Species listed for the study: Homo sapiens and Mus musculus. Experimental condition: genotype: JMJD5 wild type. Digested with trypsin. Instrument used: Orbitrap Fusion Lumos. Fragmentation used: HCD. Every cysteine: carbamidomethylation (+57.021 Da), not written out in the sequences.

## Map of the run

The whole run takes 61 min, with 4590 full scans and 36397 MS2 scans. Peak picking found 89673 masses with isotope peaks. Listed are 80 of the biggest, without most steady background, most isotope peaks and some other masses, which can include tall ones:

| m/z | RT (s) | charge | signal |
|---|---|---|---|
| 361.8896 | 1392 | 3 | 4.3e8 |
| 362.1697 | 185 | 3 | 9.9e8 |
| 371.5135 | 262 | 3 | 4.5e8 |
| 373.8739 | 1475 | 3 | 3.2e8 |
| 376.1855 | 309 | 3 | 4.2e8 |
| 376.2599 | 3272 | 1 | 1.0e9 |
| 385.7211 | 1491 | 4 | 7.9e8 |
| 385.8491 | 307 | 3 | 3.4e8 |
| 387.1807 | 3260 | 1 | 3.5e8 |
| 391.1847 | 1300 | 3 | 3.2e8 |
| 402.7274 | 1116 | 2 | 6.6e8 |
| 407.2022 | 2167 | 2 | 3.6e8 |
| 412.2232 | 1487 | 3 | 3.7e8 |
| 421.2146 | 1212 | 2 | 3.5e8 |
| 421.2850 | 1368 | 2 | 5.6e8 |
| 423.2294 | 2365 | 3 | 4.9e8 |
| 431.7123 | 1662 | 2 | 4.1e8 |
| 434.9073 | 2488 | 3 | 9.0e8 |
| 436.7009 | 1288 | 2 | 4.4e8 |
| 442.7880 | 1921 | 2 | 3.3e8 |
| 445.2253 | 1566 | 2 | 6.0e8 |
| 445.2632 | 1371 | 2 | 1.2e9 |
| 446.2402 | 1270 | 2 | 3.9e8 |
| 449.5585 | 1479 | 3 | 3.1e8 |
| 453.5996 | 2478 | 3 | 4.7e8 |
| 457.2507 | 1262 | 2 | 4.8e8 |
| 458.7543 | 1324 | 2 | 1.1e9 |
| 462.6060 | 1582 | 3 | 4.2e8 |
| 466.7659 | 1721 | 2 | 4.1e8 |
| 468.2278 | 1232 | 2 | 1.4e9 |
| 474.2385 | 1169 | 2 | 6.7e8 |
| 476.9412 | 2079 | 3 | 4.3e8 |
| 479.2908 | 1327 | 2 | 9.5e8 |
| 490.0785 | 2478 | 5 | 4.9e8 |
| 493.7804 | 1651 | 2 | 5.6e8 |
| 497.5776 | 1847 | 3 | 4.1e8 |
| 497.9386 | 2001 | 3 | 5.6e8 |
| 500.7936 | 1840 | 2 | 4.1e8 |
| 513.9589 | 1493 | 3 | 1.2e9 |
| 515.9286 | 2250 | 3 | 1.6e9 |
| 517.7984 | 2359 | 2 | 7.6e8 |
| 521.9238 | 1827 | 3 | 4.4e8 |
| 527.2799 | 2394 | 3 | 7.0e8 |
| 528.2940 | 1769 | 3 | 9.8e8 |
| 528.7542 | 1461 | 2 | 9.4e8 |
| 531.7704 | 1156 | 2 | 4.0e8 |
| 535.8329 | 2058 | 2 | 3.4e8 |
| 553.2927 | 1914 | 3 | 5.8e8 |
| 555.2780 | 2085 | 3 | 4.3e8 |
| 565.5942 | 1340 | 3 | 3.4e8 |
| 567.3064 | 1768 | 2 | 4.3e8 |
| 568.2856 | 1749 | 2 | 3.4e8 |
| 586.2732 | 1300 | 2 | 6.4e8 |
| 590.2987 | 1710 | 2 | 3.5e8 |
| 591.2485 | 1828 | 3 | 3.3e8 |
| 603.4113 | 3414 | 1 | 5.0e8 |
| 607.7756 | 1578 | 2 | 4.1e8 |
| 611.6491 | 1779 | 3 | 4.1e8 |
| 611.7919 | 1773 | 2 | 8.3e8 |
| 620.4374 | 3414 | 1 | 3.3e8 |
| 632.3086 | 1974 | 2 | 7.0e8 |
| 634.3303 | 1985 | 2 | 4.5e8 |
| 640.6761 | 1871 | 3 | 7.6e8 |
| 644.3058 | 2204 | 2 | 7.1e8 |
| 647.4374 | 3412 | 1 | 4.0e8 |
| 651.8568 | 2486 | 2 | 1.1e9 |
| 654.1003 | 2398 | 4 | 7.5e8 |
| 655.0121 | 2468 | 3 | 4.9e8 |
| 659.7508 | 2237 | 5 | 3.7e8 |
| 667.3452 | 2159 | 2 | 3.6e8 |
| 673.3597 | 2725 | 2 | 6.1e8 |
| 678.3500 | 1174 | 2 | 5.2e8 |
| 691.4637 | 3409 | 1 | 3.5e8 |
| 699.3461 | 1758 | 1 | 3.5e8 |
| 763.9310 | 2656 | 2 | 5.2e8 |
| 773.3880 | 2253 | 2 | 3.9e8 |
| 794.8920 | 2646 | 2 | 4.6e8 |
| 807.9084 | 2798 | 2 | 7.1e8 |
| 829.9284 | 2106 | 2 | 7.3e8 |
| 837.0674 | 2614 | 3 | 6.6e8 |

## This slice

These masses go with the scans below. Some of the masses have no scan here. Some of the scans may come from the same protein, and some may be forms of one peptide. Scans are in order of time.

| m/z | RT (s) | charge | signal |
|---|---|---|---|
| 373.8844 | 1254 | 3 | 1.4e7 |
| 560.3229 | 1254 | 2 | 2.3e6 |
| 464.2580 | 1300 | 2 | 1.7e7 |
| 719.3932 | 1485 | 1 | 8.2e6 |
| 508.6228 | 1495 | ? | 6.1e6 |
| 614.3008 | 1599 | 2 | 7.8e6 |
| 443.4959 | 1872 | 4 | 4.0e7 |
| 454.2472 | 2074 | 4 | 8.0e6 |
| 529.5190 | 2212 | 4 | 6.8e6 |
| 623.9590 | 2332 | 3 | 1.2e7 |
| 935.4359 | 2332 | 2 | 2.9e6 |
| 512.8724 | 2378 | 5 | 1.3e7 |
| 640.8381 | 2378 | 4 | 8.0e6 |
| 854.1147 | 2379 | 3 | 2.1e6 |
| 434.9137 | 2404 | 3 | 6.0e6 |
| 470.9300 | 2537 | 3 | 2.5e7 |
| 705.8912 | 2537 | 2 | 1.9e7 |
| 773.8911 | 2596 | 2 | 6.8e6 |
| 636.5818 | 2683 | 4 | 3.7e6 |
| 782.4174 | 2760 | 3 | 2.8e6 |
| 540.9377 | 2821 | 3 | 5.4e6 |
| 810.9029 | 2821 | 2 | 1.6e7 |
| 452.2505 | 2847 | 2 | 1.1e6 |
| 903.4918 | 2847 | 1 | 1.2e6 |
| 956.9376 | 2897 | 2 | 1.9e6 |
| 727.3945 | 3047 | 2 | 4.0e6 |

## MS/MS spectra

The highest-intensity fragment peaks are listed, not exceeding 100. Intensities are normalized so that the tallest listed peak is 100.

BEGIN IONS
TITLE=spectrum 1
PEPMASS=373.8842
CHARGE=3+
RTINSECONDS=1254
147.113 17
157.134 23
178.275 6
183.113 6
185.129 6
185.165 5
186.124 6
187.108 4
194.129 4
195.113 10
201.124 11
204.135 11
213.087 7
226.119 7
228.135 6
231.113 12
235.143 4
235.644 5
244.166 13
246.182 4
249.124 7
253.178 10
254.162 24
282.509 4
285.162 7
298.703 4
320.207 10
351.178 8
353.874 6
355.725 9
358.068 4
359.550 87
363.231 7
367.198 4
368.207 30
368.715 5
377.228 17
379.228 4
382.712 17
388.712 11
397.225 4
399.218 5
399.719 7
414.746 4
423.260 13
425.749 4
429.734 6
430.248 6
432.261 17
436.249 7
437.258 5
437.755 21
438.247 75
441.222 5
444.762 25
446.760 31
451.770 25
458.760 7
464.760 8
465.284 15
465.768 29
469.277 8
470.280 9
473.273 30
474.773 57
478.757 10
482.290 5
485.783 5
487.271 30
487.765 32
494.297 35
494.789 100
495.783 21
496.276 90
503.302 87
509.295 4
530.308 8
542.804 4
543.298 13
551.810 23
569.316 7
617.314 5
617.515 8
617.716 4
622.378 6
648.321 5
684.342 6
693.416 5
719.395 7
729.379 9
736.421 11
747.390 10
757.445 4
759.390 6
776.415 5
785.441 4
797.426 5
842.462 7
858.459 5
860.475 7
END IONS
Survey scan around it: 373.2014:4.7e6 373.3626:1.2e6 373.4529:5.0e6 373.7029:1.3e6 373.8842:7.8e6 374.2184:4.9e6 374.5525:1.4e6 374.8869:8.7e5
Best candidate: (+43.01)-ALVRRNYGK
Confidence: 0.90
Lower-ranked matches: none found
Explained peaks: 147.113 = y1; 204.135 = y2; 367.198 = y3; 397.225 = y6^2; 446.760 = y7^2; 503.302 = y8^2; 228.135 = b2; 320.207 = b5^2; 377.228 = b6^2; 458.760 = b7^2; 487.271 = b8^2; 186.124 = y2-H2O; 187.108 = y2-NH3; 776.415 = y6-NH3; 388.712 = y6-NH3^2; 438.247 = y7-NH3^2; 494.789 = y8-NH3^2; 622.378 = b5-NH3; 736.421 = b6-NH3; 368.715 = b6-NH3^2; 478.757 = b8-NH3^2; 368.207 = p-NH3^3

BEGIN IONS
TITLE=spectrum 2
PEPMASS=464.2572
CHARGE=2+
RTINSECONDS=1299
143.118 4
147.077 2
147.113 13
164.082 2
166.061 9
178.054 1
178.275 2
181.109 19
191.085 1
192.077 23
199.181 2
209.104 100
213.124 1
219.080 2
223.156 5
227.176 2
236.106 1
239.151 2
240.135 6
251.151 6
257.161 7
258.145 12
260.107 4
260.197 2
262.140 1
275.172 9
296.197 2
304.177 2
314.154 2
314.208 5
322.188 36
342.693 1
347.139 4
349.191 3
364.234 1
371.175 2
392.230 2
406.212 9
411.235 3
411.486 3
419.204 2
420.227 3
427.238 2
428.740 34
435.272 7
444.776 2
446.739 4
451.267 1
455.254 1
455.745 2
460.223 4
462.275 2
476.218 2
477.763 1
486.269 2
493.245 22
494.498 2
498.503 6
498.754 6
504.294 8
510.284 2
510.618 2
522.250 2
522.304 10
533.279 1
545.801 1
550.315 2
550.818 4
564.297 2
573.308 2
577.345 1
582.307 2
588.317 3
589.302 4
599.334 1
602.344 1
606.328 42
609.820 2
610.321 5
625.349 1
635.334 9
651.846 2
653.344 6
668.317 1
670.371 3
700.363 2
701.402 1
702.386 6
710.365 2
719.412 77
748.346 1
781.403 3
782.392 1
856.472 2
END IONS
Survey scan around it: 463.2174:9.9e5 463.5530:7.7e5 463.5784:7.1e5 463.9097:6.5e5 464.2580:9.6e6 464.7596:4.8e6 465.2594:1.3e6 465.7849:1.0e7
Best candidate: AHILSMQK
Confidence: 0.99
Lower-ranked matches: none found
Explained peaks: 147.113 = y1; 275.172 = y2; 406.212 = y3; 493.245 = y4; 606.328 = y5; 719.412 = y6; 856.472 = y7; 428.740 = y7^2; 209.104 = b2; 322.188 = b3; 435.272 = b4; 522.304 = b5; 653.344 = b6; 781.403 = b7; 257.161 = y2-H2O; 258.145 = y2-NH3; 476.218 = y4-NH3; 588.317 = y5-H2O; 589.302 = y5-NH3; 701.402 = y6-H2O; 702.386 = y6-NH3; 420.227 = y7-NH3^2; 304.177 = b3-H2O; 504.294 = b5-H2O; 635.334 = b6-H2O; 181.109 = a2; 625.349 = a6; 455.254 = p-H2O^2; 455.745 = p-NH3^2; 191.085 = int. SM-CO; 199.181 = int. IL-CO; 219.080 = int. SM; 223.156 = int. HI-CO; 227.176 = int. IL; 251.151 = int. HI; 260.107 = int. MQ; 296.197 = int. ILS-H2O; 314.208 = int. ILS; 347.139 = int. SMQ; 364.234 = int. HIL; 451.267 = int. HILS; 460.223 = int. LSMQ

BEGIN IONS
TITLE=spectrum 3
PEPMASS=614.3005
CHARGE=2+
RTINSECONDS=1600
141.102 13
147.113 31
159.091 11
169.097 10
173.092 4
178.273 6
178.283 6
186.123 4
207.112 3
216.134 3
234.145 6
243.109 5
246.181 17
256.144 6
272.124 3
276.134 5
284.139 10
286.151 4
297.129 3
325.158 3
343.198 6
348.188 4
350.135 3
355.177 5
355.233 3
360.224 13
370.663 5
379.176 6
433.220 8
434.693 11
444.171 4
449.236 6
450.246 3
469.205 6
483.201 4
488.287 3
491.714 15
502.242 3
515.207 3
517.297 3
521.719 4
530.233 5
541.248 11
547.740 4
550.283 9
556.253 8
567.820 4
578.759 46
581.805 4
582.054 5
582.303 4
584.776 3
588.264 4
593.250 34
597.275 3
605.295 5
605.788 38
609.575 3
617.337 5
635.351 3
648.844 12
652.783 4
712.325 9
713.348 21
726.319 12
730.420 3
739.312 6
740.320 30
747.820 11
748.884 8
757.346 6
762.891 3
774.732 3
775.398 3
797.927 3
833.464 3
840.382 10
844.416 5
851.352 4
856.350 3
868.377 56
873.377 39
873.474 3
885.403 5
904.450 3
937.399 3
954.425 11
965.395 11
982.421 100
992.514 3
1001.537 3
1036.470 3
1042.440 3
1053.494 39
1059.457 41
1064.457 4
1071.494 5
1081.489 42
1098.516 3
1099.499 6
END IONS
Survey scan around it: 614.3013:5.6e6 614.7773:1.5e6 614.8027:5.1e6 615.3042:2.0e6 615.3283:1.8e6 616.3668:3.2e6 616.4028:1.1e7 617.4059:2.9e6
Best candidate: REFCFQNVK
Confidence: 0.99
Lower-ranked matches: none found
Explained peaks: 147.113 = y1; 246.181 = y2; 360.224 = y3; 488.287 = y4; 635.351 = y5; 1071.494 = y8; 286.151 = b2; 433.220 = b3; 593.250 = b4; 297.129 = b4^2; 740.320 = b5; 370.663 = b5^2; 868.377 = b6; 434.693 = b6^2; 982.421 = b7; 491.714 = b7^2; 1081.489 = b8; 541.248 = b8^2; 343.198 = y3-NH3; 851.352 = b6-NH3; 965.395 = b7-NH3; 483.201 = b7-NH3^2; 1064.457 = b8-NH3; 712.325 = a5; 840.382 = a6; 954.425 = a7; 1053.494 = a8; 605.295 = p-H2O^2; 605.788 = p-NH3^2; 243.109 = int. QN; 276.134 = int. FQ

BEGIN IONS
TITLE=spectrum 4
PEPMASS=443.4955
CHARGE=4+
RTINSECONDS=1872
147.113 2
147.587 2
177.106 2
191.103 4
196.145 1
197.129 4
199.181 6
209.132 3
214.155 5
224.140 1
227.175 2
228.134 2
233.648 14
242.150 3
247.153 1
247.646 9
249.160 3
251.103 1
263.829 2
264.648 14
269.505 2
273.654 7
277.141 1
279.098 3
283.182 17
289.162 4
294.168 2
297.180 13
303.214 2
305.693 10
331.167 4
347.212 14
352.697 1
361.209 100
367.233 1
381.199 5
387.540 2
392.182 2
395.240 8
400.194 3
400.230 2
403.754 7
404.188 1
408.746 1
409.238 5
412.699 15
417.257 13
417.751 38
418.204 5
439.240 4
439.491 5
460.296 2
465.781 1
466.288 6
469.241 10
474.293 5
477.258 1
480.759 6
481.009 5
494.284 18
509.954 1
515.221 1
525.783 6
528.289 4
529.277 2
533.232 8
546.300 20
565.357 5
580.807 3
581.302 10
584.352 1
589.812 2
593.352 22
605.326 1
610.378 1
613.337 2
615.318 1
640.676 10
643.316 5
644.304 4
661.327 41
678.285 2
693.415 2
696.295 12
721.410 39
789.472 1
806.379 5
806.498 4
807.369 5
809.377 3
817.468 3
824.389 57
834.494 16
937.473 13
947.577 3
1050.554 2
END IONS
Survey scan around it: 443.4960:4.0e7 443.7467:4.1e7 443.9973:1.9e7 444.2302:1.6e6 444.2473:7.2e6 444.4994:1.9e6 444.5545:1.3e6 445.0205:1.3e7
Best candidate: HRSIVQIIYDENRK
Confidence: 0.75
Lower-ranked matches: HRSLVQIIYDENRK (confidence 0.25)
Explained peaks under the best match: 147.113 = y1; 303.214 = y2; 417.257 = y3; 209.132 = y3^2; 546.300 = y4; 273.654 = y4^2; 661.327 = y5; 331.167 = y5^2; 824.389 = y6; 412.699 = y6^2; 937.473 = y7; 469.241 = y7^2; 1050.554 = y8; 525.783 = y8^2; 589.812 = y9^2; 294.168 = b2; 147.587 = b2^2; 381.199 = b3; 191.103 = b3^2; 494.284 = b4; 247.646 = b4^2; 593.352 = b5; 297.180 = b5^2; 721.410 = b6; 361.209 = b6^2; 834.494 = b7; 417.751 = b7^2; 947.577 = b8; 474.293 = b8^2; 613.337 = b10^2; 400.230 = y3-NH3; 528.289 = y4-H2O; 529.277 = y4-NH3; 264.648 = y4-H2O^2; 643.316 = y5-H2O; 644.304 = y5-NH3; 806.379 = y6-H2O; 807.369 = y6-NH3; 404.188 = y6-NH3^2; 580.807 = y9-H2O^2; 581.302 = y9-NH3^2; 277.141 = b2-NH3; 477.258 = b4-NH3; 352.697 = b6-NH3^2; 408.746 = b7-H2O^2; 409.238 = b7-NH3^2; 465.781 = b8-NH3^2; 466.288 = a4; 565.357 = a5; 693.415 = a6; 806.498 = a7; 439.240 = p-NH3^4; 199.181 = int. II-CO; 214.155 = int. QI-CO; 227.175 = int. II; 228.134 = int. VQ; 242.150 = int. QI; 251.103 = int. YD-CO; 279.098 = int. YD; 392.182 = int. IYD; 400.194 = int. ENR; 515.221 = int. DENR; 439.491 = p-NH3^4 13C

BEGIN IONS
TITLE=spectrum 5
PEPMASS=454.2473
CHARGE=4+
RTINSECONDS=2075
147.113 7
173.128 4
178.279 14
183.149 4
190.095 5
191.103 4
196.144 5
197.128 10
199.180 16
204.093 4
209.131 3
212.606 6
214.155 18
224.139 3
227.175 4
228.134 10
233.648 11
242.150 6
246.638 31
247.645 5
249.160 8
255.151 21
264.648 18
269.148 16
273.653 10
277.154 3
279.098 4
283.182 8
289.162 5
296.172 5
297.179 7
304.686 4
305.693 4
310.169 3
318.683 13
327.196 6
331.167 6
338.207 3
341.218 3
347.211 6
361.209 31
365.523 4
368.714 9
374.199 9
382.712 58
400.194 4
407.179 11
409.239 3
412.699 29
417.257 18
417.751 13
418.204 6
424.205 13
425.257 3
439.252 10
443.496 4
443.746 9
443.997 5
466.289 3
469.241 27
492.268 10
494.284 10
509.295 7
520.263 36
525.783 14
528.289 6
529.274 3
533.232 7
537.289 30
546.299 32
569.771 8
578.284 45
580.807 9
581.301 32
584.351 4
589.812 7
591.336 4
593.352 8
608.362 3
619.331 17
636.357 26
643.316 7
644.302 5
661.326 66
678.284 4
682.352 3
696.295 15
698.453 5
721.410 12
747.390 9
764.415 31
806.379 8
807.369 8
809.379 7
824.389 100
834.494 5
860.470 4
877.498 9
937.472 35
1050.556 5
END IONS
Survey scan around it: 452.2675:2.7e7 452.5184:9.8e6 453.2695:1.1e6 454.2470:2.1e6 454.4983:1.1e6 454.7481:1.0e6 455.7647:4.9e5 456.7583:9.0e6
Best candidate: (+43.01)-HRSIVQIIYDENRK
Confidence: 0.75
Lower-ranked matches: (+43.01)-HRSLVQIIYDENRK (confidence 0.10)
Explained peaks under the best match: 147.113 = y1; 417.257 = y3; 209.131 = y3^2; 546.299 = y4; 273.653 = y4^2; 661.326 = y5; 331.167 = y5^2; 824.389 = y6; 412.699 = y6^2; 937.472 = y7; 469.241 = y7^2; 1050.556 = y8; 525.783 = y8^2; 589.812 = y9^2; 424.205 = b3; 212.606 = b3^2; 537.289 = b4; 269.148 = b4^2; 636.357 = b5; 318.683 = b5^2; 764.415 = b6; 382.712 = b6^2; 877.498 = b7; 439.252 = b7^2; 528.289 = y4-H2O; 529.274 = y4-NH3; 264.648 = y4-H2O^2; 643.316 = y5-H2O; 644.302 = y5-NH3; 806.379 = y6-H2O; 807.369 = y6-NH3; 580.807 = y9-H2O^2; 581.301 = y9-NH3^2; 407.179 = b3-NH3; 204.093 = b3-NH3^2; 520.263 = b4-NH3; 619.331 = b5-NH3; 310.169 = b5-NH3^2; 747.390 = b6-NH3; 374.199 = b6-NH3^2; 860.470 = b7-NH3; 509.295 = a4; 608.362 = a5; 199.180 = int. II-CO; 214.155 = int. QI-CO; 227.175 = int. II; 228.134 = int. VQ; 242.150 = int. QI; 249.160 = int. IY-CO; 277.154 = int. IY; 279.098 = int. YD; 341.218 = int. IVQ; 400.194 = int. ENR

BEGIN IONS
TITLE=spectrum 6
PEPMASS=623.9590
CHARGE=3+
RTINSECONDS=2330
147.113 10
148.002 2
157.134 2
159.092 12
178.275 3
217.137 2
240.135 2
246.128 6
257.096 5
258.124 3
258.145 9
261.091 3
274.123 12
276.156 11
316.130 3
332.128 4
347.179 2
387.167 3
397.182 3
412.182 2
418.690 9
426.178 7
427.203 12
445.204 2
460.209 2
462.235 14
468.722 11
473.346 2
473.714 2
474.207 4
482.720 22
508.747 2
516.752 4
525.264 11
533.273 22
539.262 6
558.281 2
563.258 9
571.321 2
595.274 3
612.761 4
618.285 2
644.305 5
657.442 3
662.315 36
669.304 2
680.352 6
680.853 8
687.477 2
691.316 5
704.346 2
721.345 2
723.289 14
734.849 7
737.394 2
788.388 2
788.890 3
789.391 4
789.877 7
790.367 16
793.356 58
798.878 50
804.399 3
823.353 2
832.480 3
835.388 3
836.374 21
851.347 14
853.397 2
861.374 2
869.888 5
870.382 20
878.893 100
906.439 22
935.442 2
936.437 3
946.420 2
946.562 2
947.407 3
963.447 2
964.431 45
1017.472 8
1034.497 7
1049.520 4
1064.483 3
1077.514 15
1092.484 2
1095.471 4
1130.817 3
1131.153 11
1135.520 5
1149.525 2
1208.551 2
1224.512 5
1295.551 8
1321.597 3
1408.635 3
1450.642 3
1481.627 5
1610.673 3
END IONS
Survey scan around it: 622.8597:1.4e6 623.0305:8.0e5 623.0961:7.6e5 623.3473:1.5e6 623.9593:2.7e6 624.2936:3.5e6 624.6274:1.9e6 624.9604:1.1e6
Best candidate: ICQRYDQLMEAWEK
Confidence: 0.99
Lower-ranked matches: none found
Explained peaks: 147.113 = y1; 276.156 = y2; 462.235 = y3; 533.273 = y4; 662.315 = y5; 793.356 = y6; 397.182 = y6^2; 906.439 = y7; 1034.497 = y8; 1149.525 = y9; 734.849 = y11^2; 798.878 = y12^2; 878.893 = y13^2; 274.123 = b2; 558.281 = b4; 721.345 = b5; 836.374 = b6; 418.690 = b6^2; 964.431 = b7; 482.720 = b7^2; 1077.514 = b8; 539.262 = b8^2; 1208.551 = b9; 669.304 = b10^2; 1408.635 = b11; 258.145 = y2-H2O; 445.204 = y3-NH3; 644.305 = y5-H2O; 1017.472 = y8-NH3; 508.747 = y8-H2O^2; 789.877 = y12-H2O^2; 790.367 = y12-NH3^2; 869.888 = y13-H2O^2; 870.382 = y13-NH3^2; 946.420 = b7-H2O; 947.407 = b7-NH3; 473.714 = b7-H2O^2; 474.207 = b7-NH3^2; 246.128 = a2; 936.437 = a7; 1049.520 = a8; 618.285 = p-NH3^3; 935.442 = p^2; 258.124 = int. AW; 261.091 = int. ME; 316.130 = int. WE; 332.128 = int. MEA; 387.167 = int. EAW; 563.258 = int. QRYD; 159.092 = imm(W)

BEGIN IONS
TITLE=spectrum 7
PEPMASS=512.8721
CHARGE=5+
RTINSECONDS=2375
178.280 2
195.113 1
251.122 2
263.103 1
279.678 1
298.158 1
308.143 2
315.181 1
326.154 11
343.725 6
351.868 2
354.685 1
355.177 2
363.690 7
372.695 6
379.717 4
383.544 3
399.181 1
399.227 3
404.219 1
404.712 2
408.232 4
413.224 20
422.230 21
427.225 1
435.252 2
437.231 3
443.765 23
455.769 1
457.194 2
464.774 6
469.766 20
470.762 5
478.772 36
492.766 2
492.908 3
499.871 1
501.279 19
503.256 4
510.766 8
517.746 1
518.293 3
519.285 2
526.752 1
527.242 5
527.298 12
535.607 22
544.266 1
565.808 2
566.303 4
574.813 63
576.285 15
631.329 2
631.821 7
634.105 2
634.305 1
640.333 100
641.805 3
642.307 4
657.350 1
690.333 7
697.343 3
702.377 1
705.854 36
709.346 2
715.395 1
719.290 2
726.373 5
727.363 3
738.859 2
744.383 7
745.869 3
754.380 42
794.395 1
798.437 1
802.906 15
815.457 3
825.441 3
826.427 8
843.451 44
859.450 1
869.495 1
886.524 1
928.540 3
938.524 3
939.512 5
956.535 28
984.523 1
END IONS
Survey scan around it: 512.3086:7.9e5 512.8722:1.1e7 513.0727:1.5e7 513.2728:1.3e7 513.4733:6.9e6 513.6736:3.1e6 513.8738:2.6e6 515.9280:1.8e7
Best candidate: QMRQLSVIPPMMFDAEQRRVK
Confidence: 0.99
Lower-ranked matches: none found
Explained peaks: 343.725 = y5^2; 886.524 = y7; 443.765 = y7^2; 501.279 = y8^2; 574.813 = y9^2; 383.544 = y9^3; 640.333 = y10^2; 427.225 = y10^3; 705.854 = y11^2; 754.380 = y12^2; 503.256 = y12^3; 802.906 = y13^2; 535.607 = y13^3; 859.450 = y14^2; 544.266 = b4; 657.350 = b5; 744.383 = b6; 372.695 = b6^2; 843.451 = b7; 422.230 = b7^2; 956.535 = b8; 478.772 = b8^2; 527.298 = b9^2; 869.495 = y7-NH3; 435.252 = y7-NH3^2; 984.523 = y8-NH3; 492.766 = y8-NH3^2; 565.808 = y9-H2O^2; 566.303 = y9-NH3^2; 631.329 = y10-H2O^2; 631.821 = y10-NH3^2; 697.343 = y11-NH3^2; 745.869 = y12-NH3^2; 794.395 = y13-NH3^2; 399.181 = b3-NH3; 527.242 = b4-NH3; 726.373 = b6-H2O; 727.363 = b6-NH3; 363.690 = b6-H2O^2; 825.441 = b7-H2O; 826.427 = b7-NH3; 413.224 = b7-H2O^2; 938.524 = b8-H2O; 939.512 = b8-NH3; 469.766 = b8-H2O^2; 518.293 = b9-H2O^2; 815.457 = a7; 928.540 = a8; 195.113 = int. PP; 263.103 = int. FD; 326.154 = int. PPM; 457.194 = int. PPMM; 719.290 = int. PPMMFD

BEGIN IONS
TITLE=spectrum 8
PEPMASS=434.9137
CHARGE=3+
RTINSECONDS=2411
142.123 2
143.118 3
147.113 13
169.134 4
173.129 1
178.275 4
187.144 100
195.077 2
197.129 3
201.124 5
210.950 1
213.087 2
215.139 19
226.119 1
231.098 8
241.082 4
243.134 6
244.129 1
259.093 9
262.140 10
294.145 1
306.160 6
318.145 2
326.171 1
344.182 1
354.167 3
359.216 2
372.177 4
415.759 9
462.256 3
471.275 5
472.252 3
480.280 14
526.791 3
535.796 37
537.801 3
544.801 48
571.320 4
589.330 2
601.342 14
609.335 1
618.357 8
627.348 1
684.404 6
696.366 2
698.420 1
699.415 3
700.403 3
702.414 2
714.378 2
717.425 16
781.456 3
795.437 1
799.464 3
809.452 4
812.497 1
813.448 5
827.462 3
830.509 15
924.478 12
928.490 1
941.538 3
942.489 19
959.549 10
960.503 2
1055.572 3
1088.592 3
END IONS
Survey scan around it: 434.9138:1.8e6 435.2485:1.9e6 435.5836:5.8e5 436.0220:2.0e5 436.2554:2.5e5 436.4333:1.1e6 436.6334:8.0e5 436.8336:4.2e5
Best candidate: TLEEIVRSLDK
Confidence: 0.99
Lower-ranked matches: none found
Explained peaks: 147.113 = y1; 262.140 = y2; 462.256 = y4; 618.357 = y5; 717.425 = y6; 359.216 = y6^2; 830.509 = y7; 415.759 = y7^2; 959.549 = y8; 480.280 = y8^2; 1088.592 = y9; 544.801 = y9^2; 601.342 = y10^2; 215.139 = b2; 344.182 = b3; 244.129 = y2-H2O; 699.415 = y6-H2O; 700.403 = y6-NH3; 812.497 = y7-H2O; 941.538 = y8-H2O; 471.275 = y8-H2O^2; 535.796 = y9-H2O^2; 197.129 = b2-H2O; 326.171 = b3-H2O; 187.144 = a2; 173.129 = int. SL-CO; 201.124 = int. SL; 231.098 = int. EE-CO; 241.082 = int. EE-H2O; 243.134 = int. LE; 259.093 = int. EE; 354.167 = int. LEE-H2O; 372.177 = int. LEE; 472.252 = int. RSLD

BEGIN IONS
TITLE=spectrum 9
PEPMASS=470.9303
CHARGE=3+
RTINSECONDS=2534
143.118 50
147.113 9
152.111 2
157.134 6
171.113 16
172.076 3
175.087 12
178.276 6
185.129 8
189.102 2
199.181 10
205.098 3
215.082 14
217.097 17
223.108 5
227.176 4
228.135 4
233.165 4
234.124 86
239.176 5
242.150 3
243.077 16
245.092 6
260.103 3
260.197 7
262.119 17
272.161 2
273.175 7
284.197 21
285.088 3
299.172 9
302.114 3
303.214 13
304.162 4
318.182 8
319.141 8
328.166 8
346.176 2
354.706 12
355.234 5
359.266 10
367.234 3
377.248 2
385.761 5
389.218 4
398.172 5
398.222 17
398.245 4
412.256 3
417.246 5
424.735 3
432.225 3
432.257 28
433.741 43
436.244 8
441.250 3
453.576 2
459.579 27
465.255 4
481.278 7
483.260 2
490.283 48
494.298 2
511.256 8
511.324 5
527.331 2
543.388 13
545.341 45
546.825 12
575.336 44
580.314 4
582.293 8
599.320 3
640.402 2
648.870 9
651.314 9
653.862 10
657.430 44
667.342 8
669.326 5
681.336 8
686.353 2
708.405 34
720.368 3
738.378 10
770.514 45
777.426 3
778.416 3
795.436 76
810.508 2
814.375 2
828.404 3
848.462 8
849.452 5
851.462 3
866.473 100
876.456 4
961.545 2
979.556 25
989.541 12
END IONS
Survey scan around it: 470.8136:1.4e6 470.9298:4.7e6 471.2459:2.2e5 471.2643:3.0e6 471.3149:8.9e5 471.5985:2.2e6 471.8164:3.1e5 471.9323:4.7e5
Best candidate: NFGLIASYLERK
Confidence: 0.99
Lower-ranked matches: none found
Explained peaks: 147.113 = y1; 303.214 = y2; 152.111 = y2^2; 432.257 = y3; 545.341 = y4; 273.175 = y4^2; 708.405 = y5; 354.706 = y5^2; 795.436 = y6; 398.222 = y6^2; 866.473 = y7; 433.741 = y7^2; 979.556 = y8; 490.283 = y8^2; 546.825 = y9^2; 575.336 = y10^2; 648.870 = y11^2; 262.119 = b2; 319.141 = b3; 432.225 = b4; 527.331 = y4-H2O; 777.426 = y6-H2O; 778.416 = y6-NH3; 389.218 = y6-H2O^2; 848.462 = y7-H2O; 849.452 = y7-NH3; 424.735 = y7-H2O^2; 961.545 = y8-H2O; 481.278 = y8-H2O^2; 245.092 = b2-NH3; 302.114 = b3-NH3; 599.320 = b6-NH3; 686.353 = b7-NH3; 234.124 = a2; 465.255 = p-NH3^3; 143.118 = int. GL-CO; 157.134 = int. IA-CO; 171.113 = int. GL; 185.129 = int. IA; 199.181 = int. LI-CO; 205.098 = int. FG; 227.176 = int. LI; 272.161 = int. IAS; 284.197 = int. GLI; 318.182 = int. FGL; 355.234 = int. GLIA

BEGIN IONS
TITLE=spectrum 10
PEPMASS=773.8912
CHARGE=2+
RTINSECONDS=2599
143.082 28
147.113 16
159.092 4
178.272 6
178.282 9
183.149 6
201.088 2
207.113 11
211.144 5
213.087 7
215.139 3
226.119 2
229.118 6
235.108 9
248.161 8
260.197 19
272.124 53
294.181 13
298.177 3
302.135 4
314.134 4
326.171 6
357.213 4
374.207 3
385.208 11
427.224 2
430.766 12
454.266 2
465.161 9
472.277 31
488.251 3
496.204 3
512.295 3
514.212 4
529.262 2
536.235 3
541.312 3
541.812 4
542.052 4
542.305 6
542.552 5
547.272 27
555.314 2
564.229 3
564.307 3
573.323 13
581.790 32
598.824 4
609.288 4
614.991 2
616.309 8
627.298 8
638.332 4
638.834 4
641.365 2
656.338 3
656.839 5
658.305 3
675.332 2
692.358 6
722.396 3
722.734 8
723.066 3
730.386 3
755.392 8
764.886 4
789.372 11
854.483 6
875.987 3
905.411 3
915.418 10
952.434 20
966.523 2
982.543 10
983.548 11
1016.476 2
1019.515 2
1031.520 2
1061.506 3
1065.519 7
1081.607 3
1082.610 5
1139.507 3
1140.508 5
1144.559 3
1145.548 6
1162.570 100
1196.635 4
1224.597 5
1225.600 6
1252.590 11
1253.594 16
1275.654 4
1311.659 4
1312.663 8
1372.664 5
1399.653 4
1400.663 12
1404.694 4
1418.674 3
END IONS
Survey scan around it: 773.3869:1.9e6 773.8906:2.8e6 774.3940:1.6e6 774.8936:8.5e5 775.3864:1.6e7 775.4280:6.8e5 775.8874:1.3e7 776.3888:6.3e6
Best candidate: (+43.01)-VELPLYNQPSDTK
Confidence: 0.85
Lower-ranked matches: none found
Explained peaks: 147.113 = y1; 248.161 = y2; 547.272 = y5; 675.332 = y6; 789.372 = y7; 952.434 = y8; 1065.519 = y9; 1162.570 = y10; 581.790 = y10^2; 1275.654 = y11; 638.332 = y11^2; 1404.694 = y12; 143.082 = b1; 272.124 = b2; 385.208 = b3; 1400.663 = b12; 529.262 = y5-H2O; 658.305 = y6-NH3; 1144.559 = y10-H2O; 1145.548 = y10-NH3; 357.213 = a3; 764.886 = p-H2O^2; 183.149 = int. LP-CO; 211.144 = int. LP; 226.119 = int. QP; 374.207 = int. PLY; 488.251 = int. PLYN; 616.309 = int. PLYNQ; 638.834 = y11^2 13C

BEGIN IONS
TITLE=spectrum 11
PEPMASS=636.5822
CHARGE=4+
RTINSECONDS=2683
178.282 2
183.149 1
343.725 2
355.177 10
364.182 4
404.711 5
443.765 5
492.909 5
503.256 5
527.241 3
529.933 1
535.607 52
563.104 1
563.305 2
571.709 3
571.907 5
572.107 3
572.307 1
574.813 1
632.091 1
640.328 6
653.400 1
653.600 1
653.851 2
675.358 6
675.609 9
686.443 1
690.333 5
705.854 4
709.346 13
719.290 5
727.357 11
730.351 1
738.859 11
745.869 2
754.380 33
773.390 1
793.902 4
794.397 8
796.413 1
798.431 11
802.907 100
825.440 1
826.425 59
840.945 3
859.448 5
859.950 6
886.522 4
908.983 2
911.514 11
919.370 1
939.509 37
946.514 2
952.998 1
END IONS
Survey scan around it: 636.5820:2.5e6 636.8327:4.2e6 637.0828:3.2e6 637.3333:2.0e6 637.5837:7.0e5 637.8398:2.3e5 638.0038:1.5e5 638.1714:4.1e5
Compared with scan 7, this peptide measures about 17.02 Da lighter. The peaks in common include scan 7's y7^2, y9^2, y11^2, y12^2, y12^3, y13^2, y13^3 and y14^2. Moved by the same mass, divided by the ion's charge: scan 7's b4 to 527.241, b5 to 640.328, b6 to 727.357, b6^2 to 364.182, b7 to 826.425.
Best candidate: (-17.03)-QMRQLSVIPPMMFDAEQRRVK
Confidence: 0.99
Lower-ranked matches: none found
Explained peaks: 686.443 = y5; 343.725 = y5^2; 886.522 = y7; 443.765 = y7^2; 574.813 = y9^2; 705.854 = y11^2; 754.380 = y12^2; 503.256 = y12^3; 802.907 = y13^2; 535.607 = y13^3; 859.448 = y14^2; 908.983 = y15^2; 527.241 = b4; 640.328 = b5; 727.357 = b6; 364.182 = b6^2; 826.425 = b7; 939.509 = b8; 745.869 = y12-NH3^2; 793.902 = y13-H2O^2; 794.397 = y13-NH3^2; 709.346 = b6-H2O; 355.177 = b6-H2O^2; 404.711 = b7-H2O^2; 798.431 = a7; 911.514 = a8; 719.290 = int. PPMMFD; 859.950 = y14^2 13C

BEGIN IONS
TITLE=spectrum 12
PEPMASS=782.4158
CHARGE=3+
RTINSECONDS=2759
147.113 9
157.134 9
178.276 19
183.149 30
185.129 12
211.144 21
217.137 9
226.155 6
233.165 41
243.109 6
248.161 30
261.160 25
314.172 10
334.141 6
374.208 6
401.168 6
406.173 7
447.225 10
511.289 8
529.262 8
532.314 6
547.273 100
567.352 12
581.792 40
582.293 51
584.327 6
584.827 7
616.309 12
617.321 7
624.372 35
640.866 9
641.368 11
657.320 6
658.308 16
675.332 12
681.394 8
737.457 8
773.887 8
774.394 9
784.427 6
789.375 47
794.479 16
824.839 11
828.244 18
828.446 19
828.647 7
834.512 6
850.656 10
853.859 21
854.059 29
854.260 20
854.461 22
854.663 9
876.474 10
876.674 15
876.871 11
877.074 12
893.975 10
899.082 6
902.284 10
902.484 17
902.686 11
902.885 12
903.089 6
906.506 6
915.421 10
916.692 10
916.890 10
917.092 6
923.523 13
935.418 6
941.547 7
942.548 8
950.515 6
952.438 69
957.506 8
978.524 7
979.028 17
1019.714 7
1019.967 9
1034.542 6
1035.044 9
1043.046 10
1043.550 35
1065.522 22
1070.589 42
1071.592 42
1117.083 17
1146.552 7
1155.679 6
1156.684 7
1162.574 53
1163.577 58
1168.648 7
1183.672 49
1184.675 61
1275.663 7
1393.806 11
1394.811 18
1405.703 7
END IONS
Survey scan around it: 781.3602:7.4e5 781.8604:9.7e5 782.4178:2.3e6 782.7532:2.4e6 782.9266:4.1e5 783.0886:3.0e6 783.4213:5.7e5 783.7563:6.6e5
Against scan 10, this peptide measures about 798.46 Da heavier. Recurring here: that scan's y5, y6, y7, y8, y9, y10, y10^2 and y11. Shifted by that mass: scan 10's b1 to 941.547 (b9 here), b2 to 1070.589 (b10 here), b3 to 1183.672 (b11 here).
Best candidate: IFEGLGPKVELPLYNQPSDTK
Confidence: 0.99
Lower-ranked matches: none found
Explained peaks: 147.113 = y1; 248.161 = y2; 547.273 = y5; 675.332 = y6; 789.375 = y7; 952.438 = y8; 1065.522 = y9; 1162.574 = y10; 581.792 = y10^2; 1275.663 = y11; 978.524 = y18^2; 1043.046 = y19^2; 261.160 = b2; 447.225 = b4; 941.547 = b9; 1070.589 = b10; 1183.672 = b11; 640.866 = b12^2; 1393.806 = b13; 529.262 = y5-H2O; 657.320 = y6-H2O; 658.308 = y6-NH3; 935.418 = y8-NH3; 1034.542 = y19-NH3^2; 233.165 = a2; 1155.679 = a11; 334.141 = int. FEG; 374.208 = int. PLY; 401.168 = int. PSDT; 406.173 = int. YNQ; 567.352 = int. PKVEL; 616.309 = int. PLYNQ; 582.293 = y10^2 13C; 641.368 = b12^2 13C; 942.548 = b9 13C; 979.028 = y18^2 13C; 1035.044 = y19-NH3^2 13C; 1071.592 = b10 13C; 1156.684 = a11 13C; 1163.577 = y10 13C; 1184.675 = b11 13C; 1394.811 = b13 13C

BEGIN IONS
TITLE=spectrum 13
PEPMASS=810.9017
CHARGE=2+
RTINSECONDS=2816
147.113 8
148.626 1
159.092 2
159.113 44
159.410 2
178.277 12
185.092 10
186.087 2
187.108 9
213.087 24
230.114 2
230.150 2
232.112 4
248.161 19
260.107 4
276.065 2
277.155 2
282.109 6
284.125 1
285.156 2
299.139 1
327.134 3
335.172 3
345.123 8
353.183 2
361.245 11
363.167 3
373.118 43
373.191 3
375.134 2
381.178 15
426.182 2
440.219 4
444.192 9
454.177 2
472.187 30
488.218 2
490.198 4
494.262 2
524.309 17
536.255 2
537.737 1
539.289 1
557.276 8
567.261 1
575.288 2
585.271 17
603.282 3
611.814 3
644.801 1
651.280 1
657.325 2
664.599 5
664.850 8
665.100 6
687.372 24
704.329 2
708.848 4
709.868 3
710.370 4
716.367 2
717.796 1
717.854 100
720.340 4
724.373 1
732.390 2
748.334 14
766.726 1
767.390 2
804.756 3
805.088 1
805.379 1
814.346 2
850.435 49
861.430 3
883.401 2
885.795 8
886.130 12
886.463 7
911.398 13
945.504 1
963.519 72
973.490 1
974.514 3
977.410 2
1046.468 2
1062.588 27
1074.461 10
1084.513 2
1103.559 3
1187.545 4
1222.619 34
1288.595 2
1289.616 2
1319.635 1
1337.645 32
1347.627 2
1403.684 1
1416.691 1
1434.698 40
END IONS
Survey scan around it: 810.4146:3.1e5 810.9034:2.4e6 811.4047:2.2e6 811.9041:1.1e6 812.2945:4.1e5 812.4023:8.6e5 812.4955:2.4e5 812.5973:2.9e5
Best candidate: SVPDCVLYYYLTK
Confidence: 0.99
Lower-ranked matches: none found
Explained peaks: 147.113 = y1; 248.161 = y2; 361.245 = y3; 524.309 = y4; 687.372 = y5; 850.435 = y6; 963.519 = y7; 1062.588 = y8; 1222.619 = y9; 611.814 = y9^2; 1337.645 = y10; 1434.698 = y11; 717.854 = y11^2; 767.390 = y12^2; 187.108 = b2; 230.150 = y2-H2O; 945.504 = y7-H2O; 1319.635 = y10-H2O; 1416.691 = y11-H2O; 708.848 = y11-H2O^2; 381.178 = b4-H2O; 159.113 = a2; 185.092 = int. PD-CO; 213.087 = int. PD; 232.112 = int. CV-CO; 260.107 = int. CV; 276.065 = int. DC; 277.155 = int. LY; 299.139 = int. YY-CO; 327.134 = int. YY; 373.118 = int. PDC; 373.191 = int. CVL; 375.134 = int. DCV; 440.219 = int. LYY; 472.187 = int. VPDC; 488.218 = int. DCVL; 490.198 = int. YYY; 536.255 = int. CVLY; 539.289 = int. VLYY; 585.271 = int. PDCVL; 603.282 = int. LYYY; 748.334 = int. PDCVLY

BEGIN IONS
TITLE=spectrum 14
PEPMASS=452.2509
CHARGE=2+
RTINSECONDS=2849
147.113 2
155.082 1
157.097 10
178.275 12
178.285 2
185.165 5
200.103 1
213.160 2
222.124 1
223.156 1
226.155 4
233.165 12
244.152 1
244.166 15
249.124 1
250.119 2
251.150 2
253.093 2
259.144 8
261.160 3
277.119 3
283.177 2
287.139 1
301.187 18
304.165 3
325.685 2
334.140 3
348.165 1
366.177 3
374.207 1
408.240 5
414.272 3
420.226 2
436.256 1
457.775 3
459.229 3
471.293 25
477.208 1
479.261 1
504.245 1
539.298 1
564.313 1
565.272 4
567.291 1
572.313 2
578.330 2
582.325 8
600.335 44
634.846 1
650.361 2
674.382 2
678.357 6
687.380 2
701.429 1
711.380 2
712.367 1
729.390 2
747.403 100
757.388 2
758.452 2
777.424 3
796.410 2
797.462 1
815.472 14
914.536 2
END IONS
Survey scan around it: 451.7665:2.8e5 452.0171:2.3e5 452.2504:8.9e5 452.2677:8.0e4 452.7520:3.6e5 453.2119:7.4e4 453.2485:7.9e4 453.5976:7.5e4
Best candidate: (+43.01)-IFEGLGPK
Confidence: 0.85
Lower-ranked matches: none found
Explained peaks: 147.113 = y1; 244.166 = y2; 301.187 = y3; 414.272 = y4; 471.293 = y5; 600.335 = y6; 747.403 = y7; 374.207 = y7^2; 157.097 = b1; 304.165 = b2; 757.388 = b7; 226.155 = y2-H2O; 283.177 = y3-H2O; 582.325 = y6-H2O; 729.390 = y7-H2O; 155.082 = int. GP; 249.124 = int. FE-CO; 277.119 = int. FE; 334.140 = int. FEG

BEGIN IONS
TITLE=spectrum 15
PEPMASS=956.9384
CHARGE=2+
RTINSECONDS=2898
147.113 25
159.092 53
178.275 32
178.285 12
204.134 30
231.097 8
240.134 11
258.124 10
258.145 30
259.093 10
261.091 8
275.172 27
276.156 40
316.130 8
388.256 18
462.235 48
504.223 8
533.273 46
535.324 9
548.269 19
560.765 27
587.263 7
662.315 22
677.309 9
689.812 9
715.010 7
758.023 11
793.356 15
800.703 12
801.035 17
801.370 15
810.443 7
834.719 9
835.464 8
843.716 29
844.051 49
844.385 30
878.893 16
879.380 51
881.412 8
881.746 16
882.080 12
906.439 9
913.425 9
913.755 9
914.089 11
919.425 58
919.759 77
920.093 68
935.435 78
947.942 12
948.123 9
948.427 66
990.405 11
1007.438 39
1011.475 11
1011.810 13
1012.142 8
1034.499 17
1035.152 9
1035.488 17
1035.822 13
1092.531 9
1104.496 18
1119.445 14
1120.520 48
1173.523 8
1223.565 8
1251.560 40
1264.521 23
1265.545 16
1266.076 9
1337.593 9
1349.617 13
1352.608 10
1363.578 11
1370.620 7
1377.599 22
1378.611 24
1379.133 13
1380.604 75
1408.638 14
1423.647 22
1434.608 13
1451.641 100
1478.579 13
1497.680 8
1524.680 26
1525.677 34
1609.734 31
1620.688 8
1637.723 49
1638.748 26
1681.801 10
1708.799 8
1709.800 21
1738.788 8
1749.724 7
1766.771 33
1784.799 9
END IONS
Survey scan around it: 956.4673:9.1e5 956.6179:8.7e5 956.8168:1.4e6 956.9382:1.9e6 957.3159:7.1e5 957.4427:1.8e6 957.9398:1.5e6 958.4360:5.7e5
Against scan 6, this peptide measures about 43.01 Da heavier. Shared peaks include that scan's y2, y3, y4, y5, y6, y7, y8 and y13^2. Shifted by that mass, divided by the ion's charge: that scan's b6 to 879.380, b7 to 1007.438, b7^2 to 504.223, b8 to 1120.520, b8^2 to 560.765.
Best candidate: (+43.01)-ICQRYDQLMEAWEK
Confidence: 0.80
Lower-ranked matches: none found
Explained peaks: 147.113 = y1; 276.156 = y2; 462.235 = y3; 533.273 = y4; 662.315 = y5; 793.356 = y6; 906.439 = y7; 1034.499 = y8; 878.893 = y13^2; 879.380 = b6; 1007.438 = b7; 504.223 = b7^2; 1120.520 = b8; 560.765 = b8^2; 1251.560 = b9; 1380.604 = b10; 1451.641 = b11; 1637.723 = b12; 1766.771 = b13; 258.145 = y2-H2O; 990.405 = b7-NH3; 1363.578 = b10-NH3; 1434.608 = b11-NH3; 1620.688 = b12-NH3; 1749.724 = b13-NH3; 1092.531 = a8; 1223.565 = a9; 1352.608 = a10; 1423.647 = a11; 1609.734 = a12; 947.942 = p-H2O^2; 948.427 = p-NH3^2; 258.124 = int. AW; 261.091 = int. ME; 316.130 = int. WE; 159.092 = imm(W)

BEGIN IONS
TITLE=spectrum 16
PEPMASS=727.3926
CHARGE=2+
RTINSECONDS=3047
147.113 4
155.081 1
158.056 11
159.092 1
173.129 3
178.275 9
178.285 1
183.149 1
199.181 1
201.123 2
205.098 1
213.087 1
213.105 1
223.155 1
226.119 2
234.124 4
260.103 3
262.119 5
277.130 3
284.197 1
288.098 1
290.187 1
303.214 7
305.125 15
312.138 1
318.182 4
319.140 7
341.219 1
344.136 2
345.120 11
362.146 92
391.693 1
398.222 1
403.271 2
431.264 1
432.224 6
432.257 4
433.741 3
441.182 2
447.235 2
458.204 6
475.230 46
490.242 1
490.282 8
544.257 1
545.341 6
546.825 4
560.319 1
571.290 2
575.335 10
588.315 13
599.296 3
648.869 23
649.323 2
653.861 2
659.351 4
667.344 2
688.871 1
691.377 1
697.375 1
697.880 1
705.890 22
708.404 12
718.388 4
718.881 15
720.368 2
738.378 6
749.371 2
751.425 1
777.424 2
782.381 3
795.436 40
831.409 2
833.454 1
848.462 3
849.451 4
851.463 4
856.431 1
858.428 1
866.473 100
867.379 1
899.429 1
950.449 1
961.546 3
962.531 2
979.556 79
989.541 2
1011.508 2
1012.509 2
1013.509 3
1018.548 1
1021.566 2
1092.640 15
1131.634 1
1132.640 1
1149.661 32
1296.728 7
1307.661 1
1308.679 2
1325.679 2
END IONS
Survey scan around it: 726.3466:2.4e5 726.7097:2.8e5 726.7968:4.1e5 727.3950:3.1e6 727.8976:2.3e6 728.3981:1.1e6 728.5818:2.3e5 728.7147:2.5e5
Against scan 9, the neutral mass is about 43.00 Da heavier. The peaks in common include scan 9's y6^2, y7, y7^2, y8, y8^2, y9^2, y10^2 and y11^2. Shifted by that mass: scan 9's b2 to 305.125, b3 to 362.146, b4 to 475.230.
Best candidate: (+43.01)-NFGLIASYLERK
Confidence: 0.85
Lower-ranked matches: none found
Explained peaks: 147.113 = y1; 303.214 = y2; 432.257 = y3; 545.341 = y4; 708.404 = y5; 795.436 = y6; 398.222 = y6^2; 866.473 = y7; 433.741 = y7^2; 979.556 = y8; 490.282 = y8^2; 1092.640 = y9; 546.825 = y9^2; 1149.661 = y10; 575.335 = y10^2; 1296.728 = y11; 648.869 = y11^2; 158.056 = b1; 305.125 = b2; 362.146 = b3; 475.230 = b4; 588.315 = b5; 659.351 = b6; 691.377 = y5-NH3; 777.424 = y6-H2O; 848.462 = y7-H2O; 849.451 = y7-NH3; 961.546 = y8-H2O; 962.531 = y8-NH3; 1132.640 = y10-NH3; 288.098 = b2-NH3; 344.136 = b3-H2O; 345.120 = b3-NH3; 458.204 = b4-NH3; 571.290 = b5-NH3; 277.130 = a2; 447.235 = a4; 560.319 = a5; 718.388 = p-H2O^2; 718.881 = p-NH3^2; 205.098 = int. FG; 284.197 = int. GLI; 318.182 = int. FGL; 431.264 = int. FGLI

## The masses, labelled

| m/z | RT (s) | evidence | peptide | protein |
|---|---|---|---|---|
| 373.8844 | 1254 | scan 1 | (+43.01)-ALVRRNYGK | NCOR1 |
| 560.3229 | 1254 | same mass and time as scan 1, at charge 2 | (+43.01)-ALVRRNYGK | NCOR1 |
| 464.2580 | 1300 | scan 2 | AHILSMQK | INPP5B |
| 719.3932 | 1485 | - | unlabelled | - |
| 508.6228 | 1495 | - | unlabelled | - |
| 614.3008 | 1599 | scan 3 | REFCFQNVK | INPP5B |
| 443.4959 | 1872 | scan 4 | HRSIVQIIYDENRK (I or L uncertain) | NCOR1 (or a close relative) |
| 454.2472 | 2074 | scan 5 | (+43.01)-HRSIVQIIYDENRK (I or L uncertain) | NCOR1 (or a close relative) |
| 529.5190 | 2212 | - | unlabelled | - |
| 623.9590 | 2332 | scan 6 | ICQRYDQLMEAWEK | NCOR1 |
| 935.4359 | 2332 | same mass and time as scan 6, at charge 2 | ICQRYDQLMEAWEK | NCOR1 |
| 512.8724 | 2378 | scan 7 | QMRQLSVIPPMMFDAEQRRVK | NCOR1 |
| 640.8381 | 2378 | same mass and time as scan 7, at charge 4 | QMRQLSVIPPMMFDAEQRRVK | NCOR1 |
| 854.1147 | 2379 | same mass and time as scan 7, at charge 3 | QMRQLSVIPPMMFDAEQRRVK | NCOR1 |
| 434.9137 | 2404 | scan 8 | TLEEIVRSLDK | INPP5B |
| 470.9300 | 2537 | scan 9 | NFGLIASYLERK | NCOR1 |
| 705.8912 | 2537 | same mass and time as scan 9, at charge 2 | NFGLIASYLERK | NCOR1 |
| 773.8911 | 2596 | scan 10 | (+43.01)-VELPLYNQPSDTK | NCOR1 |
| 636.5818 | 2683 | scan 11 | (-17.03)-QMRQLSVIPPMMFDAEQRRVK | NCOR1 |
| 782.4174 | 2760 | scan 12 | IFEGLGPKVELPLYNQPSDTK | NCOR1 |
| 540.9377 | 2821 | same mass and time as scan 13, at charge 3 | SVPDCVLYYYLTK | NCOR1 |
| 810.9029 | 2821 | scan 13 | SVPDCVLYYYLTK | NCOR1 |
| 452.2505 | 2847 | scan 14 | (+43.01)-IFEGLGPK | NCOR1 |
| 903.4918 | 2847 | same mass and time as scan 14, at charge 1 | (+43.01)-IFEGLGPK | NCOR1 |
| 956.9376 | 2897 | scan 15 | (+43.01)-ICQRYDQLMEAWEK (uncertain) | NCOR1, if the peptide is right |
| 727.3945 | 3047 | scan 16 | (+43.01)-NFGLIASYLERK | NCOR1 |

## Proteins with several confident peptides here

- Scans 1, 4, 5, 6, 7, 9, 10, 11, 12, 13, 14 and 16: 9 peptides of Nuclear receptor corepressor 1 (NCOR1, O75376). These scans cover residues 232-245, 253-273, 307-320, 396-416, 458-482 and 489-497 of its 2440 residues. 1 of the peptides could also come from a close relative. Scan 15 may belong here too.
- Scans 2, 3 and 8: 3 peptides of Type II inositol 1,4,5-trisphosphate 5-phosphatase (INPP5B, P32019). These scans cover residues 313-320, 651-661 and 675-683 of its 993 residues.